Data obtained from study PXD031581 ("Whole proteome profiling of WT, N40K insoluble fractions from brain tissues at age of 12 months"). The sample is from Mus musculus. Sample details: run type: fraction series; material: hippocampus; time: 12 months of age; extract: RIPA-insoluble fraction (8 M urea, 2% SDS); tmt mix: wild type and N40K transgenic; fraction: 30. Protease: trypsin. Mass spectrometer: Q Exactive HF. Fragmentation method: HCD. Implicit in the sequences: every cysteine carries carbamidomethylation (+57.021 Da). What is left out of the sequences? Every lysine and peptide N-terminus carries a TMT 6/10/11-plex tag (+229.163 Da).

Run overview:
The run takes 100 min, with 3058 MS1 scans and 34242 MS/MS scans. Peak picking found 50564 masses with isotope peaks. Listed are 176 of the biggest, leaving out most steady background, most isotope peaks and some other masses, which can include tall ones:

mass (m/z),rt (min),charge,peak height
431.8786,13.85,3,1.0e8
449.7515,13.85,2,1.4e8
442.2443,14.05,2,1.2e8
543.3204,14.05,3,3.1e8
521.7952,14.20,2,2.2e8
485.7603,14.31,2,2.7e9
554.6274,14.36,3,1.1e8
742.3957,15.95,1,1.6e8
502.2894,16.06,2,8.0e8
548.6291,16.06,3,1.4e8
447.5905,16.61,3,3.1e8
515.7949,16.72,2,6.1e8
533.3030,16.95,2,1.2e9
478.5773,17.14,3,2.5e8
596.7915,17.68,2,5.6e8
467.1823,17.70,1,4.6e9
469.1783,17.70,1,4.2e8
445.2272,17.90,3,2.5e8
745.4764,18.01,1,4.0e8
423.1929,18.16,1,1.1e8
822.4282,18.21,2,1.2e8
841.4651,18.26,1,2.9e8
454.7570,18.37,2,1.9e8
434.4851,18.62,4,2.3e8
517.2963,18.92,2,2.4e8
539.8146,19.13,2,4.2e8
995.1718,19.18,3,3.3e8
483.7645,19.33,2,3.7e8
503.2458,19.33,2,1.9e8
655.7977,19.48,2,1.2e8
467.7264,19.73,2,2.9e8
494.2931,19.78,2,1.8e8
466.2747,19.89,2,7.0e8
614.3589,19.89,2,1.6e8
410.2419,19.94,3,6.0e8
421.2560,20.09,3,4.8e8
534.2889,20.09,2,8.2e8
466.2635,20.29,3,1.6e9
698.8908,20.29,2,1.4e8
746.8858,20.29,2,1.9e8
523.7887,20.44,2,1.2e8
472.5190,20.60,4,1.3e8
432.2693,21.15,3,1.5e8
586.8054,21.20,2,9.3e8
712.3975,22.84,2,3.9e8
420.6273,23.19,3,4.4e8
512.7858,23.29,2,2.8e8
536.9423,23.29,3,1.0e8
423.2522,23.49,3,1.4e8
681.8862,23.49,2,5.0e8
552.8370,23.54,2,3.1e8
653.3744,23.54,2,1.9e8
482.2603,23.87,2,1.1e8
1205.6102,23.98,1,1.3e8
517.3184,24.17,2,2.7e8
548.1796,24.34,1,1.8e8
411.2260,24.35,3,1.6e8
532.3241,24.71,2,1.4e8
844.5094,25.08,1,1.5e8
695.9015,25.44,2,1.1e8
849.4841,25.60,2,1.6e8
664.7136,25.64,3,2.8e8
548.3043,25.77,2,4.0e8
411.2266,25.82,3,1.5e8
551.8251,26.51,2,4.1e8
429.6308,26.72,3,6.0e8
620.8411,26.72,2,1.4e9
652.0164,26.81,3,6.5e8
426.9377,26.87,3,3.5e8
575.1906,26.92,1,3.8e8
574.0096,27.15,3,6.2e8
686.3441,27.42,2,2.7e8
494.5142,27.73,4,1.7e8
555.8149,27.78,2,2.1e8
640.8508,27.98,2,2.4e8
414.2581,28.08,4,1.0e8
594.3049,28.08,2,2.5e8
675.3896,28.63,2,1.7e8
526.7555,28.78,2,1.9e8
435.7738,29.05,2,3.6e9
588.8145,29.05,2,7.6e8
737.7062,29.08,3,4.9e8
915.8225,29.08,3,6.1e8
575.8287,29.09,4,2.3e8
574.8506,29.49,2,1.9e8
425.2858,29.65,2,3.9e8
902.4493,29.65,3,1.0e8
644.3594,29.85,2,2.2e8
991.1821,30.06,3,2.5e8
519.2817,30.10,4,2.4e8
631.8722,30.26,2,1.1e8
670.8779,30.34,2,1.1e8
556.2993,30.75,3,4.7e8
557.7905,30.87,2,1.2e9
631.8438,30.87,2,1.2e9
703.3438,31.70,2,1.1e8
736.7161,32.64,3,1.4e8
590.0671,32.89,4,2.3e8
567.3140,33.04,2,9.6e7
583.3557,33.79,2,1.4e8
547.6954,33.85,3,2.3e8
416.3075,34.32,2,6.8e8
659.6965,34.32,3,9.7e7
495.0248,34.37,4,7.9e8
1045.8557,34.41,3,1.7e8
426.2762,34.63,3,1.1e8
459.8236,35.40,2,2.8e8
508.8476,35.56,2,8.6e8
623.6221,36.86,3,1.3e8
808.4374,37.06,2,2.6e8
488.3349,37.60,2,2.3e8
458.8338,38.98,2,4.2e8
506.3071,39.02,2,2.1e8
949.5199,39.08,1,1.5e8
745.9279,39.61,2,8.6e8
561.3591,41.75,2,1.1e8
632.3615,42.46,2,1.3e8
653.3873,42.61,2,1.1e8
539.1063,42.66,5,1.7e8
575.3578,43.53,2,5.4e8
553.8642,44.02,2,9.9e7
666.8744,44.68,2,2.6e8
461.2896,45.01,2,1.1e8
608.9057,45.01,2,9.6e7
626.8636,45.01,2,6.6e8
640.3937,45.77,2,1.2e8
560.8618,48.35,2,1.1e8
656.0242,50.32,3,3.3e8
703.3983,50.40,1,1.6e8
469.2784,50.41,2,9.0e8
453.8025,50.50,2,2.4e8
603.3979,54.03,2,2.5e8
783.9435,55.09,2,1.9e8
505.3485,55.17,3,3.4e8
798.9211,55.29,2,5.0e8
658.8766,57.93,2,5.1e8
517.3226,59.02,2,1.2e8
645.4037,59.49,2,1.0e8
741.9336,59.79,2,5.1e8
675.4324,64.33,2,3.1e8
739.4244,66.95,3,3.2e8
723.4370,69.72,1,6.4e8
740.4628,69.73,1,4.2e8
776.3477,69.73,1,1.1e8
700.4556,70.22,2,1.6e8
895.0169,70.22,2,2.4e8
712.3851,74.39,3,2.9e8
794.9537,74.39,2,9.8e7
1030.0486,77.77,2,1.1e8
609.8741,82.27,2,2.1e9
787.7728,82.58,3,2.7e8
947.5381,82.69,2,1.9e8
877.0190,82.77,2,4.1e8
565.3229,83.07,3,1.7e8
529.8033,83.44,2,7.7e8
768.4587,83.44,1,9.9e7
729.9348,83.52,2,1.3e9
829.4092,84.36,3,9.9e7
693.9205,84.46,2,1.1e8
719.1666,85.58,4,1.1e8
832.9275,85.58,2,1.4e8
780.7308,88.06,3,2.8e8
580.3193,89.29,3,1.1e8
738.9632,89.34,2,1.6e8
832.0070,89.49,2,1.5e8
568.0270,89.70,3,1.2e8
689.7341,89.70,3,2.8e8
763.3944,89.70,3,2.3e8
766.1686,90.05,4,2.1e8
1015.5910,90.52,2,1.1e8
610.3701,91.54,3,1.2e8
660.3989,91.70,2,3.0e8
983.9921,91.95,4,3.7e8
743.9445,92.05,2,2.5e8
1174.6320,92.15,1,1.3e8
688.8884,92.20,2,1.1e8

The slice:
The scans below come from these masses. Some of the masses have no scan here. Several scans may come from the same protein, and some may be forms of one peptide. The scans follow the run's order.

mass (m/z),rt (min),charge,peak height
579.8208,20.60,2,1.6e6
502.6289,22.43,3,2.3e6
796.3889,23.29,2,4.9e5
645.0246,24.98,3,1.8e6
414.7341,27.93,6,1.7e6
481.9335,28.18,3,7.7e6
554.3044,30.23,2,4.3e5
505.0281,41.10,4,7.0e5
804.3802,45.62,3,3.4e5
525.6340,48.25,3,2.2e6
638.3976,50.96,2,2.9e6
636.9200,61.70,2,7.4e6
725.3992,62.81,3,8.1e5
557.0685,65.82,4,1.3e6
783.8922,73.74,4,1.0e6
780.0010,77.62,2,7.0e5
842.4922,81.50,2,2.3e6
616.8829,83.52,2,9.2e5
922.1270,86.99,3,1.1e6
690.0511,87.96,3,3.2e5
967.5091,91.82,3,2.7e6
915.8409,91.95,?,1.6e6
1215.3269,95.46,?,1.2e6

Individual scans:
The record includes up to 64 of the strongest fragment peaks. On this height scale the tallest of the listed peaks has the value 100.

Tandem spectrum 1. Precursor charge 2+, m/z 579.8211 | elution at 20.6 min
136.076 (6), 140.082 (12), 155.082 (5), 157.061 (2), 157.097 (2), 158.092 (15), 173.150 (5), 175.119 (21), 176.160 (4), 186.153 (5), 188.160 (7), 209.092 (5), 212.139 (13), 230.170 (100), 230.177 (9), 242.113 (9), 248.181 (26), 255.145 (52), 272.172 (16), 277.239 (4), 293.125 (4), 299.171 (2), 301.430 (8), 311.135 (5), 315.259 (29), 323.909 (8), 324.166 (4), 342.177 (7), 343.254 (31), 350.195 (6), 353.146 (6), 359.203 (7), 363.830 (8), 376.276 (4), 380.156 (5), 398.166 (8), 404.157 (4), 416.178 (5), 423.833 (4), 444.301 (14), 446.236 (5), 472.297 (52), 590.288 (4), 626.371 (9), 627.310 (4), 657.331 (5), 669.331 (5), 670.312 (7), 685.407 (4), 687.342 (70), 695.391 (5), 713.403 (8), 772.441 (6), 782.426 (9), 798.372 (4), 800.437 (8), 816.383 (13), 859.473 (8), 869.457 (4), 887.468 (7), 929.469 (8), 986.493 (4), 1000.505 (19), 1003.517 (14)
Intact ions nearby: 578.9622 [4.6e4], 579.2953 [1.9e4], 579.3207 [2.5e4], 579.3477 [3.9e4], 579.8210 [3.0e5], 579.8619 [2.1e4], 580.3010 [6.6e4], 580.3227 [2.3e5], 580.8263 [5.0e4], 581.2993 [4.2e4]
Peptide matches:
- IEPGSSSPR [firm, 99%]
Ion assignments: internal-PG 155.08, y_1-17 158.09, y_1 175.12, cleaved tag 230.17, internal-PGS 242.11, y_2-17 255.15, y_2 272.17, a_1 315.26, y_3-17 342.18, b_1 343.25, y_3 359.20, internal-PGSSS 416.18, a_2 444.30, y_4 446.24, b_2 472.30, y_6 590.29, b_4 626.37, y_7-18 669.33, y_7-17 670.31, a_5 685.41, y_7 687.34, b_5-18 695.39, b_5 713.40, a_6 772.44, b_6-18 782.43, y_8-18 798.37, b_6 800.44, y_8 816.38, a_7 859.47, b_7-18 869.46, b_7 887.47

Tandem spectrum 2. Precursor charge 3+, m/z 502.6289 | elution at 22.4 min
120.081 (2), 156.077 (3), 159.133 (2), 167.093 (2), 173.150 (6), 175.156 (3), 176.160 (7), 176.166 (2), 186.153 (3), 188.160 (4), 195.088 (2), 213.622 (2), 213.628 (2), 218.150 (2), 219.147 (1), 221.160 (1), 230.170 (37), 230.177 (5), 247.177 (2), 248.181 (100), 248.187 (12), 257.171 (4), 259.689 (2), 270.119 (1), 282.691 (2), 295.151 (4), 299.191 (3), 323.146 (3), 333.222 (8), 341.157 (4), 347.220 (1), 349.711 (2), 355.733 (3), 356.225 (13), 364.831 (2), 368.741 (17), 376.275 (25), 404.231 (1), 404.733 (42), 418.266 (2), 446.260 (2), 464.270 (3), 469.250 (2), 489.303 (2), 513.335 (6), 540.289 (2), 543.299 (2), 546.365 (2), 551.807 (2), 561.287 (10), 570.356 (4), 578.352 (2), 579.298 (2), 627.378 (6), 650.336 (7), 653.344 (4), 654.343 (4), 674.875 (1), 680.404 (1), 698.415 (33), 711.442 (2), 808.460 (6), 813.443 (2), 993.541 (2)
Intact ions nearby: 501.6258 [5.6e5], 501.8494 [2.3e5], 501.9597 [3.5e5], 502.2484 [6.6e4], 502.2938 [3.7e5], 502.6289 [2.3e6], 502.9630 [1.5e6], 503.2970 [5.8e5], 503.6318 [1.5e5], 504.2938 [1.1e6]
Peptide matches:
- M(ox)DSKGHK [good, 90%]
Ion assignments: cleaved tag 230.17, y_2^2+ 257.17, y_1 376.28, y_2 513.34, y_3 570.36, b_5 993.54

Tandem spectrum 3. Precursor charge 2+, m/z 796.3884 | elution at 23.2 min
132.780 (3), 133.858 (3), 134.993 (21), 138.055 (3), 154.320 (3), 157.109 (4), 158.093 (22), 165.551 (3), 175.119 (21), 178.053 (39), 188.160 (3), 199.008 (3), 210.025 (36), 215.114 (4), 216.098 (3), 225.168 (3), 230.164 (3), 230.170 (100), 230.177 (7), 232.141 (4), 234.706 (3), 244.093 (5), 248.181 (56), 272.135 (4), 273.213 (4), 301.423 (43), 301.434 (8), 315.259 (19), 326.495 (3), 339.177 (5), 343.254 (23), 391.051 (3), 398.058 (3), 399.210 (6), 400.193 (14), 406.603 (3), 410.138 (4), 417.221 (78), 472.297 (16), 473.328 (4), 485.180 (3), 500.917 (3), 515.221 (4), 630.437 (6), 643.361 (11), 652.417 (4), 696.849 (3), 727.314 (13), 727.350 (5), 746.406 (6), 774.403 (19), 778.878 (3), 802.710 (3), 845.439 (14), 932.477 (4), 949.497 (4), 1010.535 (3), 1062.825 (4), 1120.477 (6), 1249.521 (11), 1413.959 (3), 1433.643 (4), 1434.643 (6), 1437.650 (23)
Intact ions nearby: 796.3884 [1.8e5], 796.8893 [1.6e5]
Peptide matches:
- LEGGGMASQDQGGR [firm, 99%]
Ion assignments: y_1-18 157.11, y_1-17 158.09, y_1 175.12, y_2-17 215.11, cleaved tag 230.17, y_2 232.14, internal-EGG 244.09, y_3-17 272.14, a_1 315.26, b_1 343.25, y_4-18 399.21, y_4-17 400.19, y_4 417.22, b_2 472.30, y_5-17 515.22, b_5 643.36, a_6 746.41, b_6 774.40, b_7 845.44, b_8 932.48, y_12 1120.48, y_13 1249.52

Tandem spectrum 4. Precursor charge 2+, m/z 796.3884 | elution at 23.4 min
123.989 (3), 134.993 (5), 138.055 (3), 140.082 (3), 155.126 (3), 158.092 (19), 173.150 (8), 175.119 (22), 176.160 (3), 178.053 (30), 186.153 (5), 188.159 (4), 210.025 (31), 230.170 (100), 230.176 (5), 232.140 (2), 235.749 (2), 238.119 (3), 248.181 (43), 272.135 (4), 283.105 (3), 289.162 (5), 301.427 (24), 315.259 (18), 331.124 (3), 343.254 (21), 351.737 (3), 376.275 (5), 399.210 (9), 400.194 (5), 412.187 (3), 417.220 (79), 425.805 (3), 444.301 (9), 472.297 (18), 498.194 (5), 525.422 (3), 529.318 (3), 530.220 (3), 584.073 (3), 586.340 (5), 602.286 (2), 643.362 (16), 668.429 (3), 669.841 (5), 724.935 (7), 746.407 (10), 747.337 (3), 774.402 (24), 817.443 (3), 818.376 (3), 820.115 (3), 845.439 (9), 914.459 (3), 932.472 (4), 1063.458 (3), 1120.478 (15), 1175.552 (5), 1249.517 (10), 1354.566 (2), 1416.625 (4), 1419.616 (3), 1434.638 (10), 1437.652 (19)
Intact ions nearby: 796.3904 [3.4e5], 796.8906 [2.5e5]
Same precursor as scan 3 and at about the same time. Recurring here: scan 3's b_6, b_7, b_8, y_1, y_2, y_4, y_12 and y_13.
Peptide matches:
- LEGGGMASQDQGGR [firm, 99%]
Ion assignments: y_1-17 158.09, y_1 175.12, cleaved tag 230.17, y_2 232.14, y_3-17 272.14, y_3 289.16, a_1 315.26, internal-SQD 331.12, b_1 343.25, y_4-18 399.21, y_4-17 400.19, y_4 417.22, a_2 444.30, b_2 472.30, b_3 529.32, b_4 586.34, b_5 643.36, a_6 746.41, y_7 747.34, b_6 774.40, a_7 817.44, y_8 818.38, b_7 845.44, b_8-18 914.46, b_8 932.47, y_11 1063.46, y_12 1120.48, b_10 1175.55, y_13 1249.52

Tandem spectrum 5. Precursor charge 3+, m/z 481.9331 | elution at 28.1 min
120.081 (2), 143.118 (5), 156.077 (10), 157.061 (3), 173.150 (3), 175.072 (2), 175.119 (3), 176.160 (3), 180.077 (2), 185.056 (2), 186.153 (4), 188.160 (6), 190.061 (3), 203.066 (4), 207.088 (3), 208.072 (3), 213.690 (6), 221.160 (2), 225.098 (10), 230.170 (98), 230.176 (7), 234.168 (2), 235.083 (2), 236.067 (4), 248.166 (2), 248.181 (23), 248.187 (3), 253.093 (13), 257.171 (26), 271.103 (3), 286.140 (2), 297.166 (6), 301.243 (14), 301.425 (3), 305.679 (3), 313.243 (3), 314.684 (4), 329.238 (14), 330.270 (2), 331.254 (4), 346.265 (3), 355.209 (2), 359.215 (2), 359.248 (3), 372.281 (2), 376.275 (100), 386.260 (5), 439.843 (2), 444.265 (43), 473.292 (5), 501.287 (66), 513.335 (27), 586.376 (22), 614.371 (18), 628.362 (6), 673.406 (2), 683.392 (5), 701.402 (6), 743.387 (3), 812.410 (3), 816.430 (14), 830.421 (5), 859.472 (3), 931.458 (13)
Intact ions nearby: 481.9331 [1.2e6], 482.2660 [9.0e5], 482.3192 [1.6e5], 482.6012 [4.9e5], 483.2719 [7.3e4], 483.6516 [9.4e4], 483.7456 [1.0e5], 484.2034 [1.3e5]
Peptide matches:
- VDGLSDDHK [firm, 99%]
Ion assignments: internal-SD-28 175.07, internal-SD-18 185.06, internal-SD 203.07, internal-DH-28 225.10, cleaved tag 230.17, internal-DH 253.09, y_2^2+ 257.17, internal-DGL 286.14, a_1 301.24, y_3-18^2+ 305.68, y_3^2+ 314.68, b_1 329.24, y_1-17 359.25, y_1 376.28, b_2 444.27, a_3 473.29, b_3 501.29, y_2 513.34, a_4 586.38, b_4 614.37, y_3 628.36, a_5 673.41, b_5-18 683.39, b_5 701.40, y_4 743.39, y_5-18 812.41, b_6 816.43, y_5 830.42, b_7 931.46

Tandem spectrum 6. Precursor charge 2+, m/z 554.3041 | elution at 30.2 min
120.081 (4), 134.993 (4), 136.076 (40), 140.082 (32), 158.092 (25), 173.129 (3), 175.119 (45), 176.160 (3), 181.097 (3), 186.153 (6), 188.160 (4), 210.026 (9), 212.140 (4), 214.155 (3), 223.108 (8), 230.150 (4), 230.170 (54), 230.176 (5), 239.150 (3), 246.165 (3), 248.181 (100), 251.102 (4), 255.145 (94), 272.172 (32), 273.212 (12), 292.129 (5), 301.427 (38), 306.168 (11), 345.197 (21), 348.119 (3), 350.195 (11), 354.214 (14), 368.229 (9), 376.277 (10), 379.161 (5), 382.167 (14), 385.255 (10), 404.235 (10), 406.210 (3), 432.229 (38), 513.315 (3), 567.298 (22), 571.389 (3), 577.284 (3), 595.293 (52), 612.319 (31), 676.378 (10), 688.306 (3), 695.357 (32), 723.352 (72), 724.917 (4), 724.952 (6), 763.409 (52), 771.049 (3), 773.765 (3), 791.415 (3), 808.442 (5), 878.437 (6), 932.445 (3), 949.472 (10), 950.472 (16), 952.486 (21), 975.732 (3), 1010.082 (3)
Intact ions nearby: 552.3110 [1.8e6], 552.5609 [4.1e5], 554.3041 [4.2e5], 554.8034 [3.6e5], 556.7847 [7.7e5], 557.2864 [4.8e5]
Peptide matches:
- DSYQLPR [firm, 99%]
Ion assignments: imm Y 136.08, y_1-17 158.09, y_1 175.12, internal-SY-28 223.11, cleaved tag 230.17, internal-SY 251.10, y_2-17 255.15, y_2 272.17, internal-YQ 292.13, b_1 345.20, y_3-17 368.23, internal-SYQ 379.16, y_3 385.26, a_2 404.24, b_2 432.23, y_4 513.32, a_3 567.30, b_3-18 577.28, b_3 595.29, y_5 676.38, a_4 695.36, b_4 723.35, y_6 763.41

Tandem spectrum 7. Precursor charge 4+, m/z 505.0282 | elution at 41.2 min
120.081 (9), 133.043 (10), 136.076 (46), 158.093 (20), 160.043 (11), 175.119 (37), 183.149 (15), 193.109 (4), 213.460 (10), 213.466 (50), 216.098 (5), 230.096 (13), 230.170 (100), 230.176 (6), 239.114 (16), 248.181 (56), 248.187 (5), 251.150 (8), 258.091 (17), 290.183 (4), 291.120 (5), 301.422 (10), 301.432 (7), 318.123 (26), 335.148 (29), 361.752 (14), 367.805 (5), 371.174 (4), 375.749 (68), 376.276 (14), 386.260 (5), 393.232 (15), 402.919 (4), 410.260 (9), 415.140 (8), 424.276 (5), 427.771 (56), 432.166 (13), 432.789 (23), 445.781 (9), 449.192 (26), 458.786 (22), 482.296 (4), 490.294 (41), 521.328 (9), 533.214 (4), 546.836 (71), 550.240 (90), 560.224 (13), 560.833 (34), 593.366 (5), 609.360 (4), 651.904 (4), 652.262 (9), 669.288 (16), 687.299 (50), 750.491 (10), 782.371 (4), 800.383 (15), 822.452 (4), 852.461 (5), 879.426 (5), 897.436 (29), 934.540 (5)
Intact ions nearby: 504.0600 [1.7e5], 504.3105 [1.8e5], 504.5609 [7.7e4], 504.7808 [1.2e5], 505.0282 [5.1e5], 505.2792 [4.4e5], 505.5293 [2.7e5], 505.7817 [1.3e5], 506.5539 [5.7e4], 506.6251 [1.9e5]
Peptide matches:
- YKPCLPLHTNCR [firm, 99%]
Ion assignments: imm C(cam) 133.04, imm Y 136.08, y_1-17 158.09, y_1 175.12, internal-TN 216.10, internal-PC-28 230.10, cleaved tag 230.17, internal-HT 239.11, internal-LH 251.15, internal-PC 258.09, y_2-17 318.12, y_2 335.15, internal-PCL 371.17, b_2^2+ 375.75, b_1 393.23, b_3^2+ 424.28, y_3-17 432.17, y_3 449.19, y_4-17 533.21, y_4 550.24, b_5^2+ 560.83, b_6^2+ 609.36, y_5-18 669.29, y_5 687.30, b_2 750.49, y_6-18 782.37, y_6 800.38, y_7-18 879.43, y_7 897.44

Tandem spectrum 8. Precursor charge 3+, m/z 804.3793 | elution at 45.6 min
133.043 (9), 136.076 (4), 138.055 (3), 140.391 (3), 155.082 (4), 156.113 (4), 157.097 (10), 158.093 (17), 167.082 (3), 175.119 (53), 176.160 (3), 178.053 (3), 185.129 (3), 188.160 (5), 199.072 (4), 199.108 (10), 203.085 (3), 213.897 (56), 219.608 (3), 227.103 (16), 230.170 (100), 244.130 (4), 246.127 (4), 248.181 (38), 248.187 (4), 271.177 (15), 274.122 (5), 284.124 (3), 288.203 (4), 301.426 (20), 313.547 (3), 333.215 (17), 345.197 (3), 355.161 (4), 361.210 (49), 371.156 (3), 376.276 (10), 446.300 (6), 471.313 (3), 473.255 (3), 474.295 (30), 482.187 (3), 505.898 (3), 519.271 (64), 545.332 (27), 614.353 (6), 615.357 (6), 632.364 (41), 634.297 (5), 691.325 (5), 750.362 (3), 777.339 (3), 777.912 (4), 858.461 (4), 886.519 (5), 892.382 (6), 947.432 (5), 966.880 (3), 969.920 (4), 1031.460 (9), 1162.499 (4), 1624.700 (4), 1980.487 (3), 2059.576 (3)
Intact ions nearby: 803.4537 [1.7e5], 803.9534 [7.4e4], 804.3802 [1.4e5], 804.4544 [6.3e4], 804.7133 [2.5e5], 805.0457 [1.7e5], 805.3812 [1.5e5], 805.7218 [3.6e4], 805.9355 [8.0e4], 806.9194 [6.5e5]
Peptide matches:
- MIASPEGSETMREEDACLR [firm, 99%]
Ion assignments: imm C(cam) 133.04, y_1-17 158.09, y_1 175.12, internal-IA 185.13, internal-PE-28 199.11, internal-PE 227.10, cleaved tag 230.17, internal-CL-28 246.13, y_2-17 271.18, internal-CL 274.12, internal-PEG 284.12, y_2 288.20, a_1 333.22, b_1 361.21, internal-SPEG 371.16, a_2 446.30, b_2 474.30, y_4 519.27, b_3 545.33, b_4-18 614.35, b_4 632.36, y_5 634.30, y_13^2+ 777.34, b_6 858.46, y_7 892.38, y_8-17 1031.46, y_9-17 1162.50

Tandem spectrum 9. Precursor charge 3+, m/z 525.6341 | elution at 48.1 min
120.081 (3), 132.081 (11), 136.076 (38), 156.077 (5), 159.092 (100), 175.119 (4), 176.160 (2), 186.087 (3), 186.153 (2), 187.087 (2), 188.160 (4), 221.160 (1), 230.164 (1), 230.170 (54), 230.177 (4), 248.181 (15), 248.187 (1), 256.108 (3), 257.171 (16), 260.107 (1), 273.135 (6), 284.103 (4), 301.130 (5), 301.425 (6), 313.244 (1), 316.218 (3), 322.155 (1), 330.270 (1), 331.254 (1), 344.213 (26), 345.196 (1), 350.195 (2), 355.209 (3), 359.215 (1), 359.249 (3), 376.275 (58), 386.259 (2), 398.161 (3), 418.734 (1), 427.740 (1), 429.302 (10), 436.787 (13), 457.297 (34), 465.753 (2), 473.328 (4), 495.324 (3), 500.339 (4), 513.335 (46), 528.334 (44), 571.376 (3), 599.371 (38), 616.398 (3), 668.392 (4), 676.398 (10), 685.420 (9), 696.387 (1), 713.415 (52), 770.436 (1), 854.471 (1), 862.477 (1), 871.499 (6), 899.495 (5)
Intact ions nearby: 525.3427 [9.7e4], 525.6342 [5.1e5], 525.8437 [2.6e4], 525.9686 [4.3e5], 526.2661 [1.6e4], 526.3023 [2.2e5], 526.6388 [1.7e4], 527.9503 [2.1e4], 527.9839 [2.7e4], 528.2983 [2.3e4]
Peptide matches:
- NLAANWYHK [firm, 99%]
Ion assignments: imm Y 136.08, imm W 159.09, internal-AN 186.09, cleaved tag 230.17, y_2^2+ 257.17, internal-NW-28 273.14, internal-NW 301.13, a_1 316.22, b_1 344.21, y_1-17 359.25, y_1 376.28, a_2 429.30, b_2 457.30, y_2-18 495.32, a_3 500.34, y_2 513.34, b_3 528.33, a_4 571.38, b_4 599.37, y_3 676.40, a_5 685.42, b_5-17 696.39, b_5 713.42, y_4 862.48, a_6 871.50, b_6 899.50

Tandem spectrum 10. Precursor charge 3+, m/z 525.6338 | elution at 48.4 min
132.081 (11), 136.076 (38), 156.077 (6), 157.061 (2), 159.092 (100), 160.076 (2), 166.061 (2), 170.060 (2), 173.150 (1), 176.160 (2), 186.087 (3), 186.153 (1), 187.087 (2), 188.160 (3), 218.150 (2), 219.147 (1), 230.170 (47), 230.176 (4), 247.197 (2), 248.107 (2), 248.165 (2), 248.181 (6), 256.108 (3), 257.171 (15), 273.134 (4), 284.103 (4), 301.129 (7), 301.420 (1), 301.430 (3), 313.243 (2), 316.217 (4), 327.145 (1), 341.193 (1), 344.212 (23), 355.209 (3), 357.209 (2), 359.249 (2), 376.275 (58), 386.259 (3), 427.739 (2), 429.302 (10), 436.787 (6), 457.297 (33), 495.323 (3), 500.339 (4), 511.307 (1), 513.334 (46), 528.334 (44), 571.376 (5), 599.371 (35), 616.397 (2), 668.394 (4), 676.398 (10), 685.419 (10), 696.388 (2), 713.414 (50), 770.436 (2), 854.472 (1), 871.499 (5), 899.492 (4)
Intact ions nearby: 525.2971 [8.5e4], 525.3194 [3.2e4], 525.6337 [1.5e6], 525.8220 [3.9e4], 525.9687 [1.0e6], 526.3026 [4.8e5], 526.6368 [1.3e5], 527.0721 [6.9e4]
Same precursor as scan 9 and at about the same time. Recurring here: scan 9's b_3, b_4, b_5, b_6, y_1, y_2, y_2^2+ and y_3.
Peptide matches:
- NLAANWYHK [firm, 99%]
Ion assignments: imm Y 136.08, imm W 159.09, internal-AN 186.09, cleaved tag 230.17, y_2^2+ 257.17, internal-NW-28 273.13, internal-NW 301.13, a_1 316.22, b_1 344.21, y_1-17 359.25, y_1 376.28, a_2 429.30, b_2 457.30, y_2-18 495.32, a_3 500.34, b_3-17 511.31, y_2 513.33, b_3 528.33, a_4 571.38, b_4 599.37, y_3 676.40, a_5 685.42, b_5-17 696.39, b_5 713.41, a_6 871.50, b_6 899.49

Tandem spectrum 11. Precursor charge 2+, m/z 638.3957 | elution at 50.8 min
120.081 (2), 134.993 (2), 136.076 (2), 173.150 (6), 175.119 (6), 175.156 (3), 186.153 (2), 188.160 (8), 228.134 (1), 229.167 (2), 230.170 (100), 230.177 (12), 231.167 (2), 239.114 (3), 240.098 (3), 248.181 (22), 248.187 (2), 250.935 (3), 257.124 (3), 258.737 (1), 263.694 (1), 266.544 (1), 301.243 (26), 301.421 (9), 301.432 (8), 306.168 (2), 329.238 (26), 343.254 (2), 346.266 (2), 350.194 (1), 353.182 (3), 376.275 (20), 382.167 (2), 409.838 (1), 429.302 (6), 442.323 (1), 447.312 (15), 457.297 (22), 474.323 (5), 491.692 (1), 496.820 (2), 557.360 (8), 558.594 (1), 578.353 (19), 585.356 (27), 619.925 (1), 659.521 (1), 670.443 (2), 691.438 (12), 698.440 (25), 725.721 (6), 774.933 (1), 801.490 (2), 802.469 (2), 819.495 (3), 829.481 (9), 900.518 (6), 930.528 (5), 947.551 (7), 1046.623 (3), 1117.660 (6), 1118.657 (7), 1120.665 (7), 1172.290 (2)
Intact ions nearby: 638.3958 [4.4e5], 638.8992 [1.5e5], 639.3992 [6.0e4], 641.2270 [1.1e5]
Peptide matches:
- VQQLMAK [firm, 99%]
Ion assignments: cleaved tag 230.17, internal-QQ 257.12, a_1 301.24, b_1 329.24, y_1 376.28, a_2 429.30, y_2 447.31, b_2 457.30, a_3 557.36, y_3 578.35, b_3 585.36, a_4 670.44, y_4 691.44, b_4 698.44, a_5 801.49, y_5-17 802.47, y_5 819.50, b_5 829.48, b_6 900.52, y_6-17 930.53, y_6 947.55

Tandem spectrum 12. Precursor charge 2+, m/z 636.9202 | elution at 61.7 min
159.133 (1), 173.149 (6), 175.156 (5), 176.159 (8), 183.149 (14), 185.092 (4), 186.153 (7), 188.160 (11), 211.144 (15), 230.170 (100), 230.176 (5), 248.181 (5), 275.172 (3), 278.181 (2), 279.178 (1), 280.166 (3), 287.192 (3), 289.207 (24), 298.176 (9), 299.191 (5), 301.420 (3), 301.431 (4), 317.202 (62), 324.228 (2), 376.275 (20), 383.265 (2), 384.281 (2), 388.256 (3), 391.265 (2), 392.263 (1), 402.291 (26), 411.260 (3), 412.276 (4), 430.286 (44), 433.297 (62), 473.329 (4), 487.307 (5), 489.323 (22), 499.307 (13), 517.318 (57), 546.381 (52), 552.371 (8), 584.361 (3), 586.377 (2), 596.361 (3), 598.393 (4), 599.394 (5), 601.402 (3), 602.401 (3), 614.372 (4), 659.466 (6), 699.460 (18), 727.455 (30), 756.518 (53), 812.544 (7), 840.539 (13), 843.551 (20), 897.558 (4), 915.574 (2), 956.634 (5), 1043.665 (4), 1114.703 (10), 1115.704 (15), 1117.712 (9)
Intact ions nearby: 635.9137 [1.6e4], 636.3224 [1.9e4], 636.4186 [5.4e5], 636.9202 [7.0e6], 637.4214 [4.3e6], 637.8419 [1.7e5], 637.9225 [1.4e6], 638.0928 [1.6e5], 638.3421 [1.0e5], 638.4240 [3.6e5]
Peptide matches:
- SLSPIIGK [firm, 99%]
Ion assignments: internal-PI-28 183.15, internal-SP 185.09, internal-PI 211.14, cleaved tag 230.17, internal-LSP-18 280.17, a_1 289.21, internal-LSP 298.18, b_1 317.20, internal-PII 324.23, y_1 376.28, a_2 402.29, internal-LSPI 411.26, b_2-18 412.28, b_2 430.29, y_2 433.30, a_3 489.32, b_3-18 499.31, b_3 517.32, y_3 546.38, a_4 586.38, b_4-18 596.36, b_4 614.37, y_4 659.47, a_5 699.46, b_5 727.46, y_5 756.52, a_6 812.54, b_6 840.54, y_6 843.55, b_7 897.56, y_7 956.63

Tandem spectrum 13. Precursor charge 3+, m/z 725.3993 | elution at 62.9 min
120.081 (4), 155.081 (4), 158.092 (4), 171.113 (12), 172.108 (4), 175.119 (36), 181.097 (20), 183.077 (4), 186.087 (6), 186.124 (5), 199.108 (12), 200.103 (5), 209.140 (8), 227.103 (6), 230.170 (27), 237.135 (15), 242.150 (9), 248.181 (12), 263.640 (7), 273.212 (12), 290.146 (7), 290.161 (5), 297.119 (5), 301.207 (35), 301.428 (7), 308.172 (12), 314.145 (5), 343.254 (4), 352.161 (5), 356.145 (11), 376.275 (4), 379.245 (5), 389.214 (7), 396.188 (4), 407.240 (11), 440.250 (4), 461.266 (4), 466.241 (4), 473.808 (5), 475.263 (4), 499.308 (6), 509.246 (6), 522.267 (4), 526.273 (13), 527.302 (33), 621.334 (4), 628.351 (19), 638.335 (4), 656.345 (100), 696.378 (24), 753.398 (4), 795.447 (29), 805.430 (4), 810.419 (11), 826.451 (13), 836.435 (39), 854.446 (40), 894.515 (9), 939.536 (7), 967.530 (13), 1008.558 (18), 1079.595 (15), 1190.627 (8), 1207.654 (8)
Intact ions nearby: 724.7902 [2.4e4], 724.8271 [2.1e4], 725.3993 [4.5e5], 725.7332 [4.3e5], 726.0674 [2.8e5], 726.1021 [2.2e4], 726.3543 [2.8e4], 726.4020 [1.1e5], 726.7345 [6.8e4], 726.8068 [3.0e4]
Peptide matches:
- APEEPTIQANVVGIHVDR [firm, 99%]
Ion assignments: y_1-17 158.09, internal-GI 171.11, internal-QA-28 172.11, y_1 175.12, internal-PT-18 181.10, internal-AN 186.09, internal-PT 199.11, internal-QA 200.10, internal-HV-28 209.14, internal-PE 227.10, cleaved tag 230.17, internal-HV 237.14, internal-IQ 242.15, y_4^2+ 263.64, a_1 273.21, y_2 290.15, b_1 301.21, internal-GIH 308.17, internal-QAN 314.15, internal-HVD 352.16, internal-PEE 356.15, y_3 389.21, internal-VGIH 407.24, internal-PTIQ 440.25, a_3 499.31, y_4-17 509.25, y_4 526.27, b_3 527.30, a_4 628.35, b_4-18 638.34, b_4 656.35, y_6 696.38, b_5 753.40, y_7 795.45, a_6 826.45, b_6-18 836.44, b_6 854.45, y_8 894.52, a_7 939.54, b_7 967.53, y_9 1008.56, y_10 1079.60, y_11-17 1190.63, y_11 1207.65

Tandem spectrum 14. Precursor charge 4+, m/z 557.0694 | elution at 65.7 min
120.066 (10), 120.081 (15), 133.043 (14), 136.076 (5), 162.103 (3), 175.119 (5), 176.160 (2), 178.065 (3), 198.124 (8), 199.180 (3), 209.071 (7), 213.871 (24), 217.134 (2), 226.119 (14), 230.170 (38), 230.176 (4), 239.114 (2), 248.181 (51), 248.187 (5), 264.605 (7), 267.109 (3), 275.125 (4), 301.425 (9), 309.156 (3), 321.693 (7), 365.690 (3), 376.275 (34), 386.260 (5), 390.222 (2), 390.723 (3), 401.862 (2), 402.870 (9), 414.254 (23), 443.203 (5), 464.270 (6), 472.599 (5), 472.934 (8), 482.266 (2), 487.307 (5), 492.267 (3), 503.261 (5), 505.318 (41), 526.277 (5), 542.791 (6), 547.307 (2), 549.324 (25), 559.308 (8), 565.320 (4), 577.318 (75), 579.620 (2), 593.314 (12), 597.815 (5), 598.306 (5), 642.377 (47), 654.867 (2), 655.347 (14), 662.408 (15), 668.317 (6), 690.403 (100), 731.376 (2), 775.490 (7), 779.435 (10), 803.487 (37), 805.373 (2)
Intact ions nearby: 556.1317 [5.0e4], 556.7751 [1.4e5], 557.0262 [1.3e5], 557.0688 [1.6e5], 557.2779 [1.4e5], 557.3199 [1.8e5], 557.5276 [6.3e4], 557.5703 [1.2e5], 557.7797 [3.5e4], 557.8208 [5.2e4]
Peptide matches:
- PSYLIIPQTGFHHEK [firm, 99%]
Ion assignments: imm F 120.08, imm Y 136.08, internal-PQ-28 198.12, internal-PQ 226.12, cleaved tag 230.17, internal-HE-28 239.11, internal-HE 267.11, internal-HH 275.13, y_3^2+ 321.69, y_1 376.28, a_2 386.26, y_4^2+ 390.22, b_2 414.25, internal-TGFH 443.20, y_2-18 487.31, y_6^2+ 492.27, y_2 505.32, y_7^2+ 542.79, a_3 549.32, b_3-18 559.31, b_3 577.32, y_8-18^2+ 597.82, y_8-17^2+ 598.31, y_3 642.38, y_9^2+ 655.35, a_4 662.41, internal-PQTGFH 668.32, b_4 690.40, a_5 775.49, y_4 779.44, b_5 803.49

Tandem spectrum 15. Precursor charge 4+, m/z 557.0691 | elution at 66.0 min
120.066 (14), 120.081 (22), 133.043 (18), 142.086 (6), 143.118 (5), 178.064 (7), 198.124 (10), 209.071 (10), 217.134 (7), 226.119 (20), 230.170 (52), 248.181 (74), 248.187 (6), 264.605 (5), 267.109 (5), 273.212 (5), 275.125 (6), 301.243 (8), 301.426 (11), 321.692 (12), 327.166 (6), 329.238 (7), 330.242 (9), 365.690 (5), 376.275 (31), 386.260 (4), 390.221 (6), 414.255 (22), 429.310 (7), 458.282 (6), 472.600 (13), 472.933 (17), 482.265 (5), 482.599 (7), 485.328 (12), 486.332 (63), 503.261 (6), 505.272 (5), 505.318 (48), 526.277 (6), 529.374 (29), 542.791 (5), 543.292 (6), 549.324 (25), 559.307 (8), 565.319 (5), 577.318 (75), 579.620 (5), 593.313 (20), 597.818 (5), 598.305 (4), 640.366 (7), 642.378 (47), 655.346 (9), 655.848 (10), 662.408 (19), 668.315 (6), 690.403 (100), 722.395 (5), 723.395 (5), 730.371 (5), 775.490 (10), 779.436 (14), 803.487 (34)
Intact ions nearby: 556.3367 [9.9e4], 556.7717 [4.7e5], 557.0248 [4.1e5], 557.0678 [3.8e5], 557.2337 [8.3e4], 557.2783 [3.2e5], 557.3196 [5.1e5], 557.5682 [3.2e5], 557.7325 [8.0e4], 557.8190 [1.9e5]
The same precursor as scan 14 and at about the same time. The peaks in common include scan 14's y_1, y_2, y_3, y_3^2+, y_4, y_4^2+, y_7^2+ and y_9^2+.
Peptide matches:
- PSYLIIPQTGFHHEK [firm, 99%]
Ion assignments: imm F 120.08, internal-PQ-28 198.12, internal-PQ 226.12, cleaved tag 230.17, internal-HE 267.11, internal-HH 275.13, y_3^2+ 321.69, internal-PQT 327.17, y_1 376.28, a_2 386.26, y_4^2+ 390.22, b_2 414.26, y_2 505.32, y_7^2+ 542.79, y_7^2+ iso1 543.29, a_3 549.32, b_3-18 559.31, b_3 577.32, y_8-18^2+ 597.82, y_8-17^2+ 598.31, y_3 642.38, y_9^2+ 655.35, y_9^2+ iso1 655.85, a_4 662.41, internal-PQTGFH 668.32, b_4 690.40, a_5 775.49, y_4 779.44, b_5 803.49

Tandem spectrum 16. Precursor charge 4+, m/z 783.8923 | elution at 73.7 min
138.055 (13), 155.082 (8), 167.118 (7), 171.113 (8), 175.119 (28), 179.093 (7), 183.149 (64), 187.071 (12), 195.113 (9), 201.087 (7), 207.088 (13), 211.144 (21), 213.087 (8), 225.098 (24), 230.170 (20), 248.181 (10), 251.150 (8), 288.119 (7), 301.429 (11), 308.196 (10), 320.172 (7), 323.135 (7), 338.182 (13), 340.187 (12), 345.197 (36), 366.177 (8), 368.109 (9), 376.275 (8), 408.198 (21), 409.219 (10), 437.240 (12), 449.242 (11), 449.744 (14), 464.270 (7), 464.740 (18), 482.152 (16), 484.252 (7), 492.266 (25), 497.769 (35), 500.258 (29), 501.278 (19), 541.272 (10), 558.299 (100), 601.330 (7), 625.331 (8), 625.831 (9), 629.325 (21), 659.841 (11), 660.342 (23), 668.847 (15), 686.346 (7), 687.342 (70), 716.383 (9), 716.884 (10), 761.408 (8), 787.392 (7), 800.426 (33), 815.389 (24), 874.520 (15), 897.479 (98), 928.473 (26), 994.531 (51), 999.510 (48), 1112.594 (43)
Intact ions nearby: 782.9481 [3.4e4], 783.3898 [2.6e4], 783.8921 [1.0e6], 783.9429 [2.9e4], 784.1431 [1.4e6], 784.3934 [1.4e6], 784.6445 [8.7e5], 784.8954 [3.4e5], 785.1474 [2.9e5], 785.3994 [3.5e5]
Peptide matches:
- DFHGELALHSLAESDGETPPIEGPGATR [firm, 99%]
Ion assignments: internal-GP 155.08, internal-PP-28 167.12, y_1 175.12, internal-PI-28 183.15, internal-GE 187.07, internal-PP 195.11, internal-AE 201.09, internal-HS-18 207.09, internal-PI 211.14, internal-HS 225.10, cleaved tag 230.17, internal-LH 251.15, internal-AES 288.12, internal-PPI 308.20, internal-LHS-18 320.17, internal-LHS 338.18, internal-PIE 340.19, b_1 345.20, b_5^2+ 408.20, internal-ALHS 409.22, internal-PPIE 437.24, y_9^2+ 449.24, a_2 464.27, b_6^2+ 464.74, y_5-17 484.25, b_2 492.27, y_10^2+ 497.77, b_7^2+ 500.26, y_5 501.28, y_6-17 541.27, y_6 558.30, a_3 601.33, b_9^2+ 625.33, b_9^2+ iso1 625.83, b_3 629.33, b_10-18^2+ 659.84, b_10^2+ 668.85, b_4 686.35, y_7 687.34, b_11-18^2+ 716.38, b_11-18^2+ iso1 716.88, a_5 787.39, y_8 800.43, b_5 815.39, y_9 897.48, b_6 928.47, y_10 994.53, b_7 999.51, b_8 1112.59

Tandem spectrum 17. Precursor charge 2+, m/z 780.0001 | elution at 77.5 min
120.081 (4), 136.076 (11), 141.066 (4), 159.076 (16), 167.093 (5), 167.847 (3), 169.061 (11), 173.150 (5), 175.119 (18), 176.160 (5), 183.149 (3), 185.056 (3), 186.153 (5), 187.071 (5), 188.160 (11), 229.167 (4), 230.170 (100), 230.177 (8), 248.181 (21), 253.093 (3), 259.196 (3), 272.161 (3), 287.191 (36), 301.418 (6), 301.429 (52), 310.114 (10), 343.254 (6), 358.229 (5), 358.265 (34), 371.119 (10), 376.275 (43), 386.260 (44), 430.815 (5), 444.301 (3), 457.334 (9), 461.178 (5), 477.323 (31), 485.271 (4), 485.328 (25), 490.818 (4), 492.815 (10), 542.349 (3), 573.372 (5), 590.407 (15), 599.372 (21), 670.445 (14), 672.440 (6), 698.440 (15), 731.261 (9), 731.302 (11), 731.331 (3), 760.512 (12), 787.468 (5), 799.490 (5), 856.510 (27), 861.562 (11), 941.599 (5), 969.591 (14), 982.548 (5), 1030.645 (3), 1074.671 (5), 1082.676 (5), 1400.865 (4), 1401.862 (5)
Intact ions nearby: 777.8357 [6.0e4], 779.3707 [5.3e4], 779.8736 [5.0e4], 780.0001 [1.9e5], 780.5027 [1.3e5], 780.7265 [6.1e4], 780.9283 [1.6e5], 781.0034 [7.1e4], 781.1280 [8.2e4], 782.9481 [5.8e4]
Peptide matches:
- GVVGGVTGIITK [firm, 99%]
Ion assignments: internal-TG-18 141.07, internal-TG 159.08, cleaved tag 230.17, a_1 259.20, internal-TGI 272.16, b_1 287.19, a_2 358.27, y_1 376.28, b_2 386.26, a_3 457.33, y_2 477.32, b_3 485.33, b_4 542.35, y_3 590.41, b_5 599.37, a_6 670.45, b_6 698.44, y_5 760.51, b_7 799.49, b_8 856.51, y_6 861.56, a_9 941.60, b_9 969.59, y_9 1074.67, b_10 1082.68

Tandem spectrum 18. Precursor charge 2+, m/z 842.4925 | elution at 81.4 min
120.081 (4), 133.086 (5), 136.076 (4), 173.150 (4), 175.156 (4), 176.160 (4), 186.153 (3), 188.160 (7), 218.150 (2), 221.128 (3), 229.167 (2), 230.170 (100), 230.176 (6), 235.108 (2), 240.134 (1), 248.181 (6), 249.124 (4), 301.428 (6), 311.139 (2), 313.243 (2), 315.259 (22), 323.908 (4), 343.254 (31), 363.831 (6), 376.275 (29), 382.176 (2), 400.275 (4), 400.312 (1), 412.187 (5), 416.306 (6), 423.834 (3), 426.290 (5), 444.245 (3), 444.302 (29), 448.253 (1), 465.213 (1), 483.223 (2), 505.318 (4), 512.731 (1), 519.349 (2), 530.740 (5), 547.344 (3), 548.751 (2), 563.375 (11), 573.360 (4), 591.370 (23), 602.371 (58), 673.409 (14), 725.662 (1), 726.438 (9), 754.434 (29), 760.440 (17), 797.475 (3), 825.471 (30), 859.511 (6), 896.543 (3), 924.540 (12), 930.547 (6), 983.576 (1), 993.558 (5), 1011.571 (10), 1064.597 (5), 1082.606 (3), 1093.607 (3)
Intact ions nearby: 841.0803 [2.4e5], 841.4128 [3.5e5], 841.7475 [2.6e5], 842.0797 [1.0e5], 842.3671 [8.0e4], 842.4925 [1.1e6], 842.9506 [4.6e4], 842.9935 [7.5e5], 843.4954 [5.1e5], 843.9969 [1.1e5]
Peptide matches:
- LTFYAVSAPEK [firm, 99%]
Ion assignments: imm F 120.08, imm Y 136.08, internal-TF-28 221.13, cleaved tag 230.17, internal-YA 235.11, internal-TF 249.12, internal-FY 311.14, a_1 315.26, b_1 343.25, y_1 376.28, internal-FYA 382.18, internal-TFY 412.19, a_2 416.31, b_2-18 426.29, b_2 444.30, internal-TFYA 483.22, y_2 505.32, a_3 563.38, b_3-18 573.36, b_3 591.37, y_3 602.37, y_4 673.41, a_4 726.44, b_4 754.43, y_5 760.44, a_5 797.48, b_5 825.47, y_6 859.51, a_6 896.54, b_6 924.54, y_7 930.55, a_7 983.58, b_7-18 993.56, b_7 1011.57, b_8-18 1064.60, b_8 1082.61, y_8 1093.61

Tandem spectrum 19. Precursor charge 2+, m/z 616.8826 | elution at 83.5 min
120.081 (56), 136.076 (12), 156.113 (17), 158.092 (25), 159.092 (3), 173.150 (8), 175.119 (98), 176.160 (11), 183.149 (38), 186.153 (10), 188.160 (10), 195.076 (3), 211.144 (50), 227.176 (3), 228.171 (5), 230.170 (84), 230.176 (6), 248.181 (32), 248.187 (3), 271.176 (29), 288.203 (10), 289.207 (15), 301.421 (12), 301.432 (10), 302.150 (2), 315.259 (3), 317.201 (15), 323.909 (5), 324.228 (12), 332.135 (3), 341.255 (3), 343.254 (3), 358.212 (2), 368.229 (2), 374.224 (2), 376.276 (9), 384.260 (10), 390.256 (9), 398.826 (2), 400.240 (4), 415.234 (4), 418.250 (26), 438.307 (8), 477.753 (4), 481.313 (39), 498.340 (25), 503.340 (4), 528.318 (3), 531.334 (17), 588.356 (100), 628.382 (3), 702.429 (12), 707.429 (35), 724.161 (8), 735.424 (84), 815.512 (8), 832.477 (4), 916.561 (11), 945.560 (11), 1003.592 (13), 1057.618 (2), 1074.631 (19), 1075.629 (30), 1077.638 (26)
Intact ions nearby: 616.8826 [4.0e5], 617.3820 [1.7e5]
Peptide matches:
- STLGFPLIR [firm, 99%]
Ion assignments: imm F 120.08, y_1-17 158.09, y_1 175.12, internal-PL-28 183.15, internal-PL 211.14, internal-LI 227.18, cleaved tag 230.17, y_2-17 271.18, y_2 288.20, a_1 289.21, internal-GFP 302.15, b_1 317.20, internal-PLI 324.23, internal-FPL 358.21, y_3-17 384.26, a_2 390.26, b_2-18 400.24, internal-LGFP 415.23, b_2 418.25, y_4-17 481.31, y_4 498.34, a_3 503.34, b_3 531.33, b_4 588.36, y_5-17 628.38, y_6 702.43, a_5 707.43, b_5 735.42, y_7 815.51, b_6 832.48, y_8 916.56, b_7 945.56

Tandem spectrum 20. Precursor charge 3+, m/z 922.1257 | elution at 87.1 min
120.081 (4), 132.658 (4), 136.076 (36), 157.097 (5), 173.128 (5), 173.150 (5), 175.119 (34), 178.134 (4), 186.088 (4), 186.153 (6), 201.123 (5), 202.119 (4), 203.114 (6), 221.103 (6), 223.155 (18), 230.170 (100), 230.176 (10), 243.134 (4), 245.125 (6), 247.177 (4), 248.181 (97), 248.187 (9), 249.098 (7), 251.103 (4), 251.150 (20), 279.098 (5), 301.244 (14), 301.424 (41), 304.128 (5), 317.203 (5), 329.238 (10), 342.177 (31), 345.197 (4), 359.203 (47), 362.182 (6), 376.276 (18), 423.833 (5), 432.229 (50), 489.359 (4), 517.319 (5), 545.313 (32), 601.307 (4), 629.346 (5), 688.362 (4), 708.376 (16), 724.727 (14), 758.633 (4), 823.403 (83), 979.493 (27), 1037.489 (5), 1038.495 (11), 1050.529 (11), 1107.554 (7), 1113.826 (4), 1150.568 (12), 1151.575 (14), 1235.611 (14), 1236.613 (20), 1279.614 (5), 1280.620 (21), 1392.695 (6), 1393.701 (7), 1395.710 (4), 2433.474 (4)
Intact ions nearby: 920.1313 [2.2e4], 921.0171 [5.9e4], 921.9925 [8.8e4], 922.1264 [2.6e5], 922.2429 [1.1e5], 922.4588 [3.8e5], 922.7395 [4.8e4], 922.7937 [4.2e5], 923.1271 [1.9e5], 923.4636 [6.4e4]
Peptide matches:
- SDIYDVGAGQHLELDYASLEPSR [firm, 99%]
Ion assignments: imm Y 136.08, internal-VG 157.10, internal-SL-28 173.13, y_1 175.12, internal-GQ 186.09, internal-SL 201.12, internal-HL-28 223.16, cleaved tag 230.17, internal-LE 243.13, y_2-17 245.13, internal-YD-28 251.10, internal-HL 251.15, internal-YD 279.10, b_1 317.20, y_3-17 342.18, y_3 359.20, b_2 432.23, a_3 517.32, b_3 545.31, y_6 688.36, b_4 708.38, b_5 823.40, b_7 979.49, y_9 1037.49, b_8 1050.53, b_9 1107.55, y_10 1150.57, y_10 iso1 1151.58, b_10 1235.61, b_10 iso1 1236.61, y_11 1279.61, y_12 1392.70, y_12 iso1 1393.70

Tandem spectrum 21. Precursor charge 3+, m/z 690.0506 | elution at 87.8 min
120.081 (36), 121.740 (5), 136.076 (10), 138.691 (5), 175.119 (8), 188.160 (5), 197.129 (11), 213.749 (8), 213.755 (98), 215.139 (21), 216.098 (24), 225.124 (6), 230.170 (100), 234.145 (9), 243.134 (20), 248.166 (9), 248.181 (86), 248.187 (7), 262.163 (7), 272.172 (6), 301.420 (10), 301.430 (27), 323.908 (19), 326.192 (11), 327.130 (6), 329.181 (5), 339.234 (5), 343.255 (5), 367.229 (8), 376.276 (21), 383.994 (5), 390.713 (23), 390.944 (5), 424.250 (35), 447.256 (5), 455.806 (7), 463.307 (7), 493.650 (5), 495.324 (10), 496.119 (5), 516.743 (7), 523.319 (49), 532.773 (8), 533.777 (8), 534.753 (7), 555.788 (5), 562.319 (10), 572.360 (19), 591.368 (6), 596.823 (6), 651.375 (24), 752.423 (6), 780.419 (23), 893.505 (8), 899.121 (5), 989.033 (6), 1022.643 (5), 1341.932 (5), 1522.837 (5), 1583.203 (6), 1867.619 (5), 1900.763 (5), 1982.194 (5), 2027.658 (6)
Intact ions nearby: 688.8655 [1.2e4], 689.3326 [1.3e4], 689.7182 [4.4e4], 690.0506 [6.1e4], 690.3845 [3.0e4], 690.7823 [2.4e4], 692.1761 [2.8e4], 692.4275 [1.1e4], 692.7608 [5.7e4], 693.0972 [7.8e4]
Peptide matches: unknown

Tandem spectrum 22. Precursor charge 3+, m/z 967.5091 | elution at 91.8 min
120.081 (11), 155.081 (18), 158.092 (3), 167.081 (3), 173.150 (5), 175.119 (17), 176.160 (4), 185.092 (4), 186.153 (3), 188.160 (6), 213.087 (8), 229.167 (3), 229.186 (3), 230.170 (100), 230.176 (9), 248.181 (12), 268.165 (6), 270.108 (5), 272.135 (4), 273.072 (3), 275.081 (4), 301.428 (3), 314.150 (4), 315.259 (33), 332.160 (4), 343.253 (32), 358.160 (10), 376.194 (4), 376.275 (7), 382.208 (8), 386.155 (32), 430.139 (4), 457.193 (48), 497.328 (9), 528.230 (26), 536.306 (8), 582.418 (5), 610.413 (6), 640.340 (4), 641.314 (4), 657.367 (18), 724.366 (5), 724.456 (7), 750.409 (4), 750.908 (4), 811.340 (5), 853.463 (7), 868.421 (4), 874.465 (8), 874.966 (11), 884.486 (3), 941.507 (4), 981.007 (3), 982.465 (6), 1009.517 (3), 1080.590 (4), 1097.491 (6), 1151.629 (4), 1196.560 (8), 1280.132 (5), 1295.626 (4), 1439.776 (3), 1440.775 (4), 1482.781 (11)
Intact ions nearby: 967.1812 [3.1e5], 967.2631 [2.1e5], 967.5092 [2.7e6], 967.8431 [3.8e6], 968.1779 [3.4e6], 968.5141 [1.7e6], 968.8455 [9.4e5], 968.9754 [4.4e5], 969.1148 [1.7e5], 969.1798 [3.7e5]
Peptide matches:
- LPGINCGPDFTPSFANLGRPALSNR [good, 90%]
Ion assignments: imm F 120.08, y_1-17 158.09, y_1 175.12, cleaved tag 230.17, internal-PGI 268.17, internal-GPD 270.11, y_2-17 272.14, internal-PSF-18 314.15, a_1 315.26, internal-PSF 332.16, b_1 343.25, y_3 376.19, internal-PGIN 382.21, internal-CGPD 430.14, b_3 497.33, a_4 582.42, b_4 610.41, y_6-17 640.34, y_6 657.37, b_5 724.46, y_14^2+ 750.41, y_14^2+ iso1 750.91, y_8-17 853.46, y_16^2+ 874.47, y_16^2+ iso1 874.97, b_6 884.49, b_7 941.51, y_10-17 1080.59, y_11-17 1151.63, y_14-17 1482.78

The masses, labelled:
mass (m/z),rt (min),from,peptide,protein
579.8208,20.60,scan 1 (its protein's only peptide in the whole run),IEPGSSSPR,Ralgps1 (rests on one peptide)
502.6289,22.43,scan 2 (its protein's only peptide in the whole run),M(ox)DSKGHK,Uncharacterized protein C3orf22 homolog (Q8C5S3) (rests on one peptide)
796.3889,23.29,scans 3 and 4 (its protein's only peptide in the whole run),LEGGGMASQDQGGR,Safb2 (rests on one peptide)
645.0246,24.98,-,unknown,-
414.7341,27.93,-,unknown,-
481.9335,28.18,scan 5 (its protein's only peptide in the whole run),VDGLSDDHK,Rragc (or a close relative) (rests on one peptide)
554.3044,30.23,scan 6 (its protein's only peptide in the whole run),DSYQLPR,Spag8 (rests on one peptide)
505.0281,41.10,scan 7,YKPCLPLHTNCR,Vps13c
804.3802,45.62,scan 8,MIASPEGSETMREEDACLR,Epb41l1
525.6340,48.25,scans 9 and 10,NLAANWYHK,Vps13c
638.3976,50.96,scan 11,VQQLMAK,Eif4g1
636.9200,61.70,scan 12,SLSPIIGK,Epb41l1
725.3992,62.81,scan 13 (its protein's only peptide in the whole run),APEEPTIQANVVGIHVDR,Mcam (rests on one peptide)
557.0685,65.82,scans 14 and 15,PSYLIIPQTGFHHEK,Vps13c
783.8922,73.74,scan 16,DFHGELALHSLAESDGETPPIEGPGATR,Mast1
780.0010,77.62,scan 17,GVVGGVTGIITK,Vps13c
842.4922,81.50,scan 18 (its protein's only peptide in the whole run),LTFYAVSAPEK,Efr3a (rests on one peptide)
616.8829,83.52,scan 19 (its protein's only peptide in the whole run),STLGFPLIR,Vps13d (rests on one peptide)
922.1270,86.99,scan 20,SDIYDVGAGQHLELDYASLEPSR,Vps13c
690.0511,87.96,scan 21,unknown,-
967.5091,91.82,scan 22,LPGINCGPDFTPSFANLGRPALSNR,Eif4g1
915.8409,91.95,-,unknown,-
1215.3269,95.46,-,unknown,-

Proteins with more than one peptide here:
- Scans 7, 9, 10, 14, 15, 17 and 20: 5 peptides of Intermembrane lipid transfer protein VPS13C (Vps13c, Q8BX70). These scans cover residues 360-371, 695-709, 1328-1336, 2446-2468 and 3522-3533 of its 3748 residues.
- Scans 8 and 12: 2 peptides of Erythrocyte membrane protein band 4.1 like 1 (Epb41l1, E9PV14). These scans cover residues 632-650 and 1457-1464 of its 1556 residues.
- Scans 11 and 22: 2 peptides of Eukaryotic translation initiation factor 4 gamma 1 (Eif4g1, Q6NZJ6). These scans cover residues 661-685 and 1024-1030 of its 1600 residues.